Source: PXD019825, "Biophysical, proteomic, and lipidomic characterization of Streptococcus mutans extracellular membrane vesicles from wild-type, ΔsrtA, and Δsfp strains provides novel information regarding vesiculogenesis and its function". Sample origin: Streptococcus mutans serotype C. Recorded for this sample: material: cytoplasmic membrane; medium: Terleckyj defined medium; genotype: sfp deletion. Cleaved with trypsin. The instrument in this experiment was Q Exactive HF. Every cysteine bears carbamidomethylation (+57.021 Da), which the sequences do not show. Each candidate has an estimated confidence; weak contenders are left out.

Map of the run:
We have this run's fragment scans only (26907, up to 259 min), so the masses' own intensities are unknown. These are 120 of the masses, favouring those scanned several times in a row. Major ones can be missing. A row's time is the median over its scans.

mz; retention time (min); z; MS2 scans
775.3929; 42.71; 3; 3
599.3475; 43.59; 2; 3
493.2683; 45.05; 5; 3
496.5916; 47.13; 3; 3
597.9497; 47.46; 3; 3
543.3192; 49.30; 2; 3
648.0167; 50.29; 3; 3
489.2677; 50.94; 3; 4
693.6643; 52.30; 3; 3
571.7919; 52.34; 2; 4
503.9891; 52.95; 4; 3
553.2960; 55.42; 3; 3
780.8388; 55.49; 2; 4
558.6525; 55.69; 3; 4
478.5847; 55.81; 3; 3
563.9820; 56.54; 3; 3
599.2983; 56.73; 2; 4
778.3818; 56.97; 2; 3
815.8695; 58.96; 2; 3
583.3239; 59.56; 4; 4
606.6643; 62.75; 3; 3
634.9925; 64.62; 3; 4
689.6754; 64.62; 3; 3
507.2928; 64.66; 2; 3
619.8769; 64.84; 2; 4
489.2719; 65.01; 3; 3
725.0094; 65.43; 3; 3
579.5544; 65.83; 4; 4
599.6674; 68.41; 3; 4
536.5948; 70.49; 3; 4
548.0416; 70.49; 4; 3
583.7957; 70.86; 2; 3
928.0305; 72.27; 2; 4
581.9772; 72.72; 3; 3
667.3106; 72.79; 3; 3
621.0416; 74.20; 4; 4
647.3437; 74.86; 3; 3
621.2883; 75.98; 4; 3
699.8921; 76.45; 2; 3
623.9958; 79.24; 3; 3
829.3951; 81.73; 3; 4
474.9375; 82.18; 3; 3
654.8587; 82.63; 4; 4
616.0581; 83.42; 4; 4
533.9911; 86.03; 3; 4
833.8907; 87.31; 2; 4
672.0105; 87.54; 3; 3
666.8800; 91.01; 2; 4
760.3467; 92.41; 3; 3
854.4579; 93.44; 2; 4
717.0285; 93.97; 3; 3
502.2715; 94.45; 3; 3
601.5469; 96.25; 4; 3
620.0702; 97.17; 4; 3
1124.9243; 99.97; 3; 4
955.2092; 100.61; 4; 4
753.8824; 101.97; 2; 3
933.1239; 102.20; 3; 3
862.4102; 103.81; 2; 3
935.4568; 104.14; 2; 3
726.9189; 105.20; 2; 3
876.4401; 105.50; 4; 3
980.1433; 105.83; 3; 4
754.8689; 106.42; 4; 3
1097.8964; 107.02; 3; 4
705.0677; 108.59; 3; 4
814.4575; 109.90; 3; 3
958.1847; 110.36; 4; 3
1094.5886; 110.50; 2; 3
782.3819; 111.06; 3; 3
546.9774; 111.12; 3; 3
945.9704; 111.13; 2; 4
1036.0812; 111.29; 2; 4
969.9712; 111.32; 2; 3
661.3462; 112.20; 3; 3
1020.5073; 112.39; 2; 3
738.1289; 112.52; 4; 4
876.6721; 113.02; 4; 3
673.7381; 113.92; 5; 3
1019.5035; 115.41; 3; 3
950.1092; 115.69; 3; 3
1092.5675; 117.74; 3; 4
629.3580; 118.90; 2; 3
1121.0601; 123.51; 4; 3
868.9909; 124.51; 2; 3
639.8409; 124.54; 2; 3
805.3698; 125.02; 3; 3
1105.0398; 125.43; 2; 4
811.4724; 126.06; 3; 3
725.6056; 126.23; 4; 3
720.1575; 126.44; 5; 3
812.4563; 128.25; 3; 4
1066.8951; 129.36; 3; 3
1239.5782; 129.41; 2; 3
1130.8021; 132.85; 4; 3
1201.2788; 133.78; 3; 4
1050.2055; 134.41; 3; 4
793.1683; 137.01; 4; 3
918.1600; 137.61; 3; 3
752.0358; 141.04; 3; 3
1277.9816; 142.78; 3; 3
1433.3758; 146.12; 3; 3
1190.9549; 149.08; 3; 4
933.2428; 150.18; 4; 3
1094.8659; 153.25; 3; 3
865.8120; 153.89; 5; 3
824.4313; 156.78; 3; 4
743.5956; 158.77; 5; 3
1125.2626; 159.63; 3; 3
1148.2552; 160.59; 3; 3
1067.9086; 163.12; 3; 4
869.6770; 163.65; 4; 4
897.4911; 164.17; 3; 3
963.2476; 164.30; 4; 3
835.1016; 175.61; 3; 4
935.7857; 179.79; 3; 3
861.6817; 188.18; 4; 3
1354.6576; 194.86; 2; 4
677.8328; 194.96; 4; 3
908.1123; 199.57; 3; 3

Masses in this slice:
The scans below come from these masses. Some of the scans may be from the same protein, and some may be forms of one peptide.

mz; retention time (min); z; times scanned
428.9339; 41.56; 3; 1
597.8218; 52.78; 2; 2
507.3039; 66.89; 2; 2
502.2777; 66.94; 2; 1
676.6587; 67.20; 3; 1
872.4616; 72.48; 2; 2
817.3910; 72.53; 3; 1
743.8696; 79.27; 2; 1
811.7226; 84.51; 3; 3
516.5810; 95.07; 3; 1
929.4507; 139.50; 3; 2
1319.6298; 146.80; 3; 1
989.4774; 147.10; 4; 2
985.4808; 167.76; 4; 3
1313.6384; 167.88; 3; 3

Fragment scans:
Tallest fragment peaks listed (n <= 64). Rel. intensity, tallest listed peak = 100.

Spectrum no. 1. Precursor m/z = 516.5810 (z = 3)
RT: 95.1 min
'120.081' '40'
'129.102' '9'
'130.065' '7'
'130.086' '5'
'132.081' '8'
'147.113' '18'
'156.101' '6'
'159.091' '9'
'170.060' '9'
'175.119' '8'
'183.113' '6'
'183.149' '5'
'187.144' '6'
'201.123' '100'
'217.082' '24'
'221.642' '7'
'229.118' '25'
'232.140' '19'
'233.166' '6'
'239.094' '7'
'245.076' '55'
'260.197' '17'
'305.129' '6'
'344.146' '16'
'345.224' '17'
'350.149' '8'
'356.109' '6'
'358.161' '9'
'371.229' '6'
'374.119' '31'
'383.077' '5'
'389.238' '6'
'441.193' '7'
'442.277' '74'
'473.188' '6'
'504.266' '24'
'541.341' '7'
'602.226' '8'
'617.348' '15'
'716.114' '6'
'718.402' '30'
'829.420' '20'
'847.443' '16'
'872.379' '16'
Ion assignments: {"129.102": "y1-H2O", "130.086": "y1-NH3", "147.113": "y1", "201.123": "a2", "217.082": "int(DE-CO)", "229.118": "b2", "245.076": "int(DE)", "260.197": "y2", "344.146": "b3", "356.109": "int(DEE-H2O)", "358.161": "int(IDE)", "371.229": "y3-H2O", "374.119": "int(DEE)", "389.238": "y3", "473.188": "b4", "504.266": "y4", "602.226": "b5", "617.348": "y5", "718.402": "y6", "847.443": "y7"}
Sequences that fit:
1. DIDEEVETLDELK [99%]
Protein: Trigger factor (tig, Q8CWZ6)

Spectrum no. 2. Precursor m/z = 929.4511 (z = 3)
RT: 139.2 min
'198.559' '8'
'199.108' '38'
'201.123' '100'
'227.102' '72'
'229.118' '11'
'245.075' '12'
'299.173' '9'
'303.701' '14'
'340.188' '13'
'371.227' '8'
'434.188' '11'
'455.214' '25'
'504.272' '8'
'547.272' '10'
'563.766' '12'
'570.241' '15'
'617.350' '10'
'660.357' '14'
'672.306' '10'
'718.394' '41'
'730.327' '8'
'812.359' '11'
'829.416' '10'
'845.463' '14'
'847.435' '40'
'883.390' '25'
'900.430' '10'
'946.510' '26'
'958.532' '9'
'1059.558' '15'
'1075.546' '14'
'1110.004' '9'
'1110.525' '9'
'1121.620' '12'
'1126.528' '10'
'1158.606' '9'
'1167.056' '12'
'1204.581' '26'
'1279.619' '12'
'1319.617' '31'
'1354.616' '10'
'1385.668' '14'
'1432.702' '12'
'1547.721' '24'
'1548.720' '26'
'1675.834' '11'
Against scan 1, this peptide measures about 1238.61 Da heavier. The peaks in common include scan 1's y4, y5, y6 and y7.
Ion assignments: {"199.108": "int(PE-CO)", "201.123": "a2", "227.102": "int(PE)", "229.118": "b2", "245.075": "int(DE)", "340.188": "int(PEL)", "371.227": "y3-H2O", "455.214": "b4", "504.272": "y4", "570.241": "int(PELDD)", "617.350": "y5", "718.394": "y6", "829.416": "y7-H2O", "847.435": "y7", "946.510": "y8", "1075.546": "y9", "1204.581": "y10", "1279.619": "y22^2", "1319.617": "y11", "1354.616": "b12", "1432.702": "y12", "1547.721": "y13", "1548.720": "y13 13C", "1675.834": "y14"}
Sequences that fit:
1. EVPELDDELAKDIDEEVETLDELK [99%]
Protein: Trigger factor (tig, Q8CWZ6)

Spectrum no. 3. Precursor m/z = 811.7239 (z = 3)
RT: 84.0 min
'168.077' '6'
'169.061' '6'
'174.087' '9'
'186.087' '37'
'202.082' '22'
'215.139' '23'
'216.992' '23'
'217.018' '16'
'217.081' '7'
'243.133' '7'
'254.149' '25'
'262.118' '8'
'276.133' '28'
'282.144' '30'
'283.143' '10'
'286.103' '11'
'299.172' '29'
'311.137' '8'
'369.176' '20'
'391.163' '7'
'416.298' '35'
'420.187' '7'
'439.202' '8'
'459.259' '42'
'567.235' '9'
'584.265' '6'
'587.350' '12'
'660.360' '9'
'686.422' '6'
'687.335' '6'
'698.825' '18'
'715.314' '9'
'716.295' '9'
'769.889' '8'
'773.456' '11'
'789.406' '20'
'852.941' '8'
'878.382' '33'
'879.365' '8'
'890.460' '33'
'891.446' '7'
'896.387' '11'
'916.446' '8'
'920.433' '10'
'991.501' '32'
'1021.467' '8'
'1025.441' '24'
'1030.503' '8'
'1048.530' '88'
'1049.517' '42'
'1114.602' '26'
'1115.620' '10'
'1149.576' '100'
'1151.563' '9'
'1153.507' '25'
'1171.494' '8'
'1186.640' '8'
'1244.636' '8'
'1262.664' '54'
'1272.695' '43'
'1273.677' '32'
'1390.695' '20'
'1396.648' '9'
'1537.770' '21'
Ion assignments: {"168.077": "b2-H2O", "169.061": "b2-NH3", "186.087": "b2", "215.139": "int(LT)", "217.081": "int(SE)", "276.133": "int(FQ)", "282.144": "b3-NH3", "283.143": "int(YF-CO)", "299.172": "b3", "311.137": "int(YF)", "369.176": "b4-NH3", "416.298": "y3", "584.265": "b6-H2O", "660.360": "y5", "715.314": "b7-H2O", "716.295": "b7-NH3", "789.406": "y6", "878.382": "b8-H2O", "879.365": "b8-NH3", "890.460": "y7", "896.387": "b8", "916.446": "y15^2", "991.501": "y8", "1025.441": "b9-H2O", "1030.503": "y9-H2O", "1048.530": "y9", "1149.576": "y10", "1153.507": "b10-H2O", "1171.494": "b10", "1244.636": "y11-H2O", "1262.664": "y11", "1390.695": "y12", "1537.770": "y13"}
Sequences that fit:
1. QGISSEMYFQLTGTTEEDLRK [99%]
Protein: Trigger factor (tig, Q8CWZ6)

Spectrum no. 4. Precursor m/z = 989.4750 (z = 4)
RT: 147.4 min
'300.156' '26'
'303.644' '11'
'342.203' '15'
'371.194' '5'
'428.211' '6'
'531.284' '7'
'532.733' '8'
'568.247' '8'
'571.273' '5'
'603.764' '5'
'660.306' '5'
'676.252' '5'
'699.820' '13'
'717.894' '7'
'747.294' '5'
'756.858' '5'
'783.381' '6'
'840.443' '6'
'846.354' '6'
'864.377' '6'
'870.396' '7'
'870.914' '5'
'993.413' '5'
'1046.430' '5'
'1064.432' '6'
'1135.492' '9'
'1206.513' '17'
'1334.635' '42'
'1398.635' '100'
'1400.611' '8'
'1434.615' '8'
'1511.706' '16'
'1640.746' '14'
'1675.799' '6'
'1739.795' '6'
Ion assignments: {"300.156": "int(AVE)", "342.203": "int(IDL)", "428.211": "int(NAEI)", "531.284": "y4", "676.252": "b6-H2O", "699.820": "y11^2", "747.294": "b7-H2O", "783.381": "y6", "846.354": "b8-H2O", "864.377": "b8", "993.413": "b9", "1046.430": "b10-H2O", "1135.492": "b11", "1206.513": "b12", "1334.635": "y11-CH4SO", "1398.635": "y11", "1434.615": "b14", "1511.706": "y12", "1640.746": "y13", "1739.795": "y14"}
Sequences that fit:
1. ETAYNDAVEAAAIDLAVANAEIVELPEEM(ox)IHDEVQR [90%]
Protein: Trigger factor (tig, Q8CWZ6)

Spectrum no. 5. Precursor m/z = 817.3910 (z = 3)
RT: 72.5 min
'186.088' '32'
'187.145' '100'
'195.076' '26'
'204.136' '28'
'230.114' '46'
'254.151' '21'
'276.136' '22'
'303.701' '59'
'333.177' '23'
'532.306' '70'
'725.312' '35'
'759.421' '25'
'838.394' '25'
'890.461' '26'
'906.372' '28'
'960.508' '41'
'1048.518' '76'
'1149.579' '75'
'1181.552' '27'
Ion assignments: {"186.088": "b2", "890.461": "y7", "1048.518": "y9", "1149.579": "y10"}
Sequences that fit:
1. QGISSEM(ox)YFQLTGTTEEDLRK via the M+1 peak [60%]
2. something else [40%]
Protein: Trigger factor (tig, Q8CWZ6), if the peptide is right

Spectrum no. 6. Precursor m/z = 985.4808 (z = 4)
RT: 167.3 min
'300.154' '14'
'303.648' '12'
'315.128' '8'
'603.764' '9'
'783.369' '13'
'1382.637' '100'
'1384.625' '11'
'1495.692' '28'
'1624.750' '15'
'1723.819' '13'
Compared with scan 4, the neutral mass is about 15.98 Da lighter. Shared peaks include scan 4's y6. Moved by the same mass: that scan's y11 to 1382.637, y13 to 1624.750, y14 to 1723.819.
Ion assignments: {"300.154": "int(AVE)", "315.128": "int(NAE)", "783.369": "y6", "1382.637": "y11", "1624.750": "y13", "1723.819": "y14"}
Sequences that fit:
1. ETAYNDAVEAAAIDLAVANAEIVELPEEMIHDEVQR [60%]
2. something else [40%]
Protein: Trigger factor (tig, Q8CWZ6), if the peptide is right

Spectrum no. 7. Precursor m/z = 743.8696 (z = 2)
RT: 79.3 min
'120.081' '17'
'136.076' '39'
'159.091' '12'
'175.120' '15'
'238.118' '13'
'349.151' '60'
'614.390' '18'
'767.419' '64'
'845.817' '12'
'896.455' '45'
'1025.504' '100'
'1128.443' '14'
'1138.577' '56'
Ion assignments: {"120.081": "F immonium", "136.076": "Y immonium", "175.120": "y1", "349.151": "b3", "767.419": "y7", "896.455": "y8", "1025.504": "y9", "1138.577": "y10"}
Sequences that fit:
1. YGQIEEGAFVAFR [90%]
Protein: Cyclase (SMU_1172c, Q8DTY8)

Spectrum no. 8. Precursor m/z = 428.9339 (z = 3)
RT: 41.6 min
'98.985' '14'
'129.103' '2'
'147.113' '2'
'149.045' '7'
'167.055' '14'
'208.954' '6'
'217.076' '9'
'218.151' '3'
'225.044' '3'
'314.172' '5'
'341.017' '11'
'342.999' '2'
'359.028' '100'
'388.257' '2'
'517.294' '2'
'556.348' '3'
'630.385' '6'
Ion assignments: {"129.103": "y1-H2O", "147.113": "y1", "218.151": "y2", "388.257": "y4", "556.348": "b5", "630.385": "y6"}
Sequences that fit:
1. VKTNLVIEAVAK [90%]
Protein: Trigger factor (tig, Q8CWZ6)

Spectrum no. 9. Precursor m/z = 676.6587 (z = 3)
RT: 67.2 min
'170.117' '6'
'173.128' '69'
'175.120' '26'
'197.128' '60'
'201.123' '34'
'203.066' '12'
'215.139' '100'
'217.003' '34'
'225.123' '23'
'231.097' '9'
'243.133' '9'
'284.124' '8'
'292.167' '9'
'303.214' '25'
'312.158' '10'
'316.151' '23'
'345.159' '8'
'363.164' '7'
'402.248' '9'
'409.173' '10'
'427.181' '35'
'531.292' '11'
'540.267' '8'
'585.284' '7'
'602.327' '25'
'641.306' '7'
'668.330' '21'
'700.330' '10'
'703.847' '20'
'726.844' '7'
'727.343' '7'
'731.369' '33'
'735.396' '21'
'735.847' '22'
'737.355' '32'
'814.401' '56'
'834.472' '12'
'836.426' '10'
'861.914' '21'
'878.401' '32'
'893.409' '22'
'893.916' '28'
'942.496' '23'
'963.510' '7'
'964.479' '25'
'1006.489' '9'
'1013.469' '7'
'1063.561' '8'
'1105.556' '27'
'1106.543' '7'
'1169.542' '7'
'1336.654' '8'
Ion assignments: {"175.120": "y1", "215.139": "a2", "225.123": "b2-H2O", "243.133": "b2", "312.158": "b3-H2O", "316.151": "int(ISD)", "402.248": "y3", "427.181": "b4-H2O", "531.292": "y4", "540.267": "b5-H2O", "585.284": "y9^2", "602.327": "y5", "668.330": "y11-CH4SO^2", "700.330": "y11^2", "703.847": "y12-CH4SO^2", "726.844": "y12-H2O^2", "727.343": "y12-NH3^2", "731.369": "y6", "735.847": "y12^2", "814.401": "y7-CH4SO", "878.401": "y7", "893.409": "y15^2", "893.916": "y15^2 13C", "942.496": "y8-CH4SO", "1006.489": "y8", "1105.556": "y9-CH4SO", "1169.542": "y9"}
Sequences that fit:
1. EISDLATEYKM(ox)EAEQVR [99%]
Protein: Trigger factor (tig, Q8CWZ6)

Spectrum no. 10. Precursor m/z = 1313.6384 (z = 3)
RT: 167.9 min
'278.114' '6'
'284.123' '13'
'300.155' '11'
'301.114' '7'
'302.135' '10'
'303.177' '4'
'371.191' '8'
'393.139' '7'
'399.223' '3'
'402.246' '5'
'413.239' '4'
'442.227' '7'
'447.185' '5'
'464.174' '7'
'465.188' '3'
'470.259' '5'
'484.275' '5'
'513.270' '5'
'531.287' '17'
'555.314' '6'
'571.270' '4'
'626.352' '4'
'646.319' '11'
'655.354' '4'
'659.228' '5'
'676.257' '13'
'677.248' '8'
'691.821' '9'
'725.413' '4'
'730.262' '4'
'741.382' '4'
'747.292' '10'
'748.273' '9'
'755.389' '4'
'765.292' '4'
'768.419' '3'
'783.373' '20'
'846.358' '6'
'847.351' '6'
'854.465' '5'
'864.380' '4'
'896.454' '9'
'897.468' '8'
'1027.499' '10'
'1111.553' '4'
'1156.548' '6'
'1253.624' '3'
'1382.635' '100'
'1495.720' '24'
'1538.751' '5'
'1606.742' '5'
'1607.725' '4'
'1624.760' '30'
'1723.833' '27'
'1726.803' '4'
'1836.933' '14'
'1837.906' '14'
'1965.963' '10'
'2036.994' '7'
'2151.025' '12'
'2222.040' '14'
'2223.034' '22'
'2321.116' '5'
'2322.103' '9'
Relative to scan 4, this peptide measures about 15.98 Da lighter. The peaks in common include that scan's b8, y4 and y6. Moved by the same mass, divided by the ion's charge: scan 4's y11 to 1382.635, y11^2 to 691.821, y12 to 1495.720, y13 to 1624.760, y14 to 1723.833.
Ion assignments: {"278.114": "int(YN)", "284.123": "b3-H2O", "300.155": "int(AVE)", "301.114": "int(NDA)", "302.135": "b3", "303.177": "y2", "371.191": "int(AVEA)", "393.139": "int(YND)", "399.223": "int(DLAV)", "402.246": "y3", "413.239": "int(AIDL)", "447.185": "b4-H2O", "464.174": "int(AYND)", "513.270": "y4-H2O", "531.287": "y4", "646.319": "y5", "676.257": "b6-H2O", "677.248": "b6-NH3", "691.821": "y11^2", "747.292": "b7-H2O", "748.273": "b7-NH3", "783.373": "y6", "846.358": "b8-H2O", "847.351": "b8-NH3", "864.380": "b8", "896.454": "y7", "1027.499": "y8", "1111.553": "y19^2", "1156.548": "y9", "1382.635": "y11", "1495.720": "y12", "1606.742": "y13-H2O", "1607.725": "y13-NH3", "1624.760": "y13", "1723.833": "y14", "1836.933": "y15", "1965.963": "y16", "2036.994": "y17", "2151.025": "y18", "2321.116": "y20", "2322.103": "y20 13C"}
Sequences that fit:
1. ETAYNDAVEAAAIDLAVANAEIVELPEEMIHDEVQR [99%]
Protein: Trigger factor (tig, Q8CWZ6)

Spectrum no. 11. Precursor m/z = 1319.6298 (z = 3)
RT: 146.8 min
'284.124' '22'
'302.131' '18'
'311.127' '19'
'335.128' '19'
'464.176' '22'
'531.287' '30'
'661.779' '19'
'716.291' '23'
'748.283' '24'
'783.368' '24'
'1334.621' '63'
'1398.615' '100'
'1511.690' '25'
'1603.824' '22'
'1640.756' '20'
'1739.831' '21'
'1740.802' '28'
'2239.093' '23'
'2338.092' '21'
Ion assignments: {"284.124": "b3-H2O", "302.131": "b3", "531.287": "y4", "748.283": "b7-H2O", "783.368": "y6", "1334.621": "y11-CH4SO", "1398.615": "y11", "1511.690": "y12", "1640.756": "y13", "1739.831": "y14"}
Sequences that fit:
1. ETAYN(deam)DAVEAAAIDLAVANAEIVELPEEM(ox)IHDEVQR via the M+1 peak [35%]
2. ETAYNDAVEAAAIDLAVAN(deam)AEIVELPEEM(ox)IHDEVQR via the M+1 peak [20%]
3. ETAYNDAVEAAAIDLAVANAEIVELPEEM(ox)IHDEVQR via the M+2 peak [5%]
4. something else [40%]
The 1 Da shift has two readings: isotope or deamidation.
Protein: Trigger factor (tig, Q8CWZ6), if the peptide is right

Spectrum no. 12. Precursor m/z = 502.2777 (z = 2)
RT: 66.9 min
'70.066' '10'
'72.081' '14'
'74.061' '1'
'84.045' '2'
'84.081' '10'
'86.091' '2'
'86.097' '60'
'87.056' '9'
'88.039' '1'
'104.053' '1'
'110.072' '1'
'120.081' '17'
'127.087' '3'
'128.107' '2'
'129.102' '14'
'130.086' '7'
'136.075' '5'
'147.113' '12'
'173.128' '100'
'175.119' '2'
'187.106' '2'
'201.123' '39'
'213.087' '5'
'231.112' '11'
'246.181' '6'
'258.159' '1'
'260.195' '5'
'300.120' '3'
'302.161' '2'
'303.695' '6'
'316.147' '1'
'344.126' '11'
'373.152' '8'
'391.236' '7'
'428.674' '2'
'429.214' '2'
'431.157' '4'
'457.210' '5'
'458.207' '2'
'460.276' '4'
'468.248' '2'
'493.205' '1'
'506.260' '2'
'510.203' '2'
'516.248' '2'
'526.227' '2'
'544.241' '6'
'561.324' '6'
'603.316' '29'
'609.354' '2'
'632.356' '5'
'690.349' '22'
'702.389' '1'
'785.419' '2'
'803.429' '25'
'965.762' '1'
Ion assignments: {"70.066": "P immonium", "84.081": "K-NH3 immonium", "86.097": "L/I immonium", "88.039": "D immonium", "104.053": "M immonium", "129.102": "y1-H2O", "130.086": "y1-NH3", "147.113": "y1", "173.128": "a2", "201.123": "b2", "213.087": "int(PD)", "260.195": "y2", "300.120": "int(SPD)", "302.161": "y5^2", "344.126": "int(PDM)", "391.236": "y3", "431.157": "int(SPDM)", "457.210": "int(PDML)", "506.260": "y4", "603.316": "y5", "690.349": "y6", "785.419": "y7-H2O", "803.429": "y7"}
Sequences that fit:
1. SLLSPDMLK [99%]
Protein: Trigger factor (tig, Q8CWZ6)

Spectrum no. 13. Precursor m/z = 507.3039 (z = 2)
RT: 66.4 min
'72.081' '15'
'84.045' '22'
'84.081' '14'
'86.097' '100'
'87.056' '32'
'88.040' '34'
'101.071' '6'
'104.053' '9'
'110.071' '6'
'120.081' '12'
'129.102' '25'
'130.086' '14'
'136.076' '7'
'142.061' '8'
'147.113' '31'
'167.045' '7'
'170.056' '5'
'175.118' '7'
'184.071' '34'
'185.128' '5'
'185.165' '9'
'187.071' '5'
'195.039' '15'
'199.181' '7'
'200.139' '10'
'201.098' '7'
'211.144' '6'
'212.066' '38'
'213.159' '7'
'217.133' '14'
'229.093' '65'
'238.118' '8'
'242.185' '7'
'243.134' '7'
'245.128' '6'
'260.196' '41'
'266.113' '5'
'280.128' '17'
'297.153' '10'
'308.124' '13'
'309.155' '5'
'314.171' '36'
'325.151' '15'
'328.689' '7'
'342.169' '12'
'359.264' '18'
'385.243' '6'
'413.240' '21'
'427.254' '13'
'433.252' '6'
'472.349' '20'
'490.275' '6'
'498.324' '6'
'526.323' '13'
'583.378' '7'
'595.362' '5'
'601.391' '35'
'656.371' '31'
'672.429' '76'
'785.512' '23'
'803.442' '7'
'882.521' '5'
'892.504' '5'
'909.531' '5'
Ion assignments: {"72.081": "V immonium", "84.045": "E-H2O immonium", "84.081": "K-NH3 immonium", "86.097": "L/I immonium", "87.056": "a1", "129.102": "y1-H2O", "130.086": "y1-NH3", "147.113": "y1", "185.128": "int(LA)", "185.165": "int(LV-CO)", "201.098": "a2", "212.066": "b2-NH3", "213.159": "int(LV)", "229.093": "b2", "242.185": "y2-H2O", "243.134": "int(EL)", "260.196": "y2", "314.171": "int(LAE)", "325.151": "b3-NH3", "359.264": "y3", "413.240": "int(AELV)", "427.254": "int(LAEL)", "472.349": "y4", "583.378": "y5-H2O", "601.391": "y5", "672.429": "y6", "785.512": "y7", "882.521": "y8-NH3"}
Sequences that fit:
1. NNLAELVLK [99%]
Protein: Trigger factor (tig, Q8CWZ6)

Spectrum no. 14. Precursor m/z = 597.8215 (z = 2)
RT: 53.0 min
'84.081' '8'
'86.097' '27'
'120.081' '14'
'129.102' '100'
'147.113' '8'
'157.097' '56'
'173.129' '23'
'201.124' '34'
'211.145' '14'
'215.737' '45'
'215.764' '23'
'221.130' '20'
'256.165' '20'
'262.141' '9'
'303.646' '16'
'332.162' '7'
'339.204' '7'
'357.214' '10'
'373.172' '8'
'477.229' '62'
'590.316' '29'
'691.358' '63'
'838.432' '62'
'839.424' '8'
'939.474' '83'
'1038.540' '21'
Ion assignments: {"84.081": "K-NH3 immonium", "86.097": "L/I immonium", "120.081": "F immonium", "129.102": "a2", "147.113": "y1", "157.097": "b2", "173.129": "int(VT-CO)", "201.124": "int(VT)", "256.165": "b3", "262.141": "y2", "339.204": "b4-H2O", "357.214": "b4", "373.172": "y3-NH3", "477.229": "y4", "590.316": "y5", "691.358": "y6", "838.432": "y7", "939.474": "y8", "1038.540": "y9"}
Sequences that fit:
1. GVVTFTISQDK [99%]
Protein: Trigger factor (tig, Q8CWZ6)

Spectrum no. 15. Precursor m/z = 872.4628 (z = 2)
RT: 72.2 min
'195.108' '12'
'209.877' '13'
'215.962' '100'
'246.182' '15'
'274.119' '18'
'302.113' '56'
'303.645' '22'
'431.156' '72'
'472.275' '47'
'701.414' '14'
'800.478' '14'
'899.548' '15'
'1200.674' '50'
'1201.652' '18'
Ion assignments: {"246.182": "y2", "274.119": "a2", "302.113": "b2", "431.156": "b3", "472.275": "y4", "701.414": "y6", "800.478": "y7", "899.548": "y8", "1200.674": "y11"}
Sequences that fit:
1. DWEITAEVVTKPEVK [99%]
Protein: Trigger factor (tig, Q8CWZ6)

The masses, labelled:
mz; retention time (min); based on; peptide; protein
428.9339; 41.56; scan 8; VKTNLVIEAVAK; tig
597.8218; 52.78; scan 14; GVVTFTISQDK; tig
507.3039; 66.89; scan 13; NNLAELVLK; tig
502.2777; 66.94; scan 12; SLLSPDMLK; tig
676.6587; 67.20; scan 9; EISDLATEYKM(ox)EAEQVR; tig
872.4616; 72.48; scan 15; DWEITAEVVTKPEVK; tig
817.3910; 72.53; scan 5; QGISSEM(ox)YFQLTGTTEEDLRK via the M+1 peak (uncertain); tig, if the peptide is right
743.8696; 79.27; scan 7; YGQIEEGAFVAFR; Cyclase (Q8DTY8)
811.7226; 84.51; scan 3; QGISSEMYFQLTGTTEEDLRK; tig
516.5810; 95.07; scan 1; DIDEEVETLDELK; tig
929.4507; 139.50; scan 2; EVPELDDELAKDIDEEVETLDELK; tig
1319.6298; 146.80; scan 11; ETAYN(deam)DAVEAAAIDLAVANAEIVELPEEM(ox)IHDEVQR via the M+1 peak (only a guess); tig, if the peptide is right
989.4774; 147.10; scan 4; ETAYNDAVEAAAIDLAVANAEIVELPEEM(ox)IHDEVQR; tig
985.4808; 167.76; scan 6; ETAYNDAVEAAAIDLAVANAEIVELPEEMIHDEVQR (uncertain); tig, if the peptide is right
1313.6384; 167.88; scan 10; ETAYNDAVEAAAIDLAVANAEIVELPEEMIHDEVQR; tig

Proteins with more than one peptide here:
- Scans 1, 2, 3, 4, 8, 9, 10, 12, 13, 14 and 15: 10 peptides of Trigger factor (tig, Q8CWZ6). These scans cover residues 13-23, 103-117, 148-156, 246-269, 281-316, 328-348, 358-369 and 383-408 of its 427 residues. Scans 5, 6 and 11 may belong here too.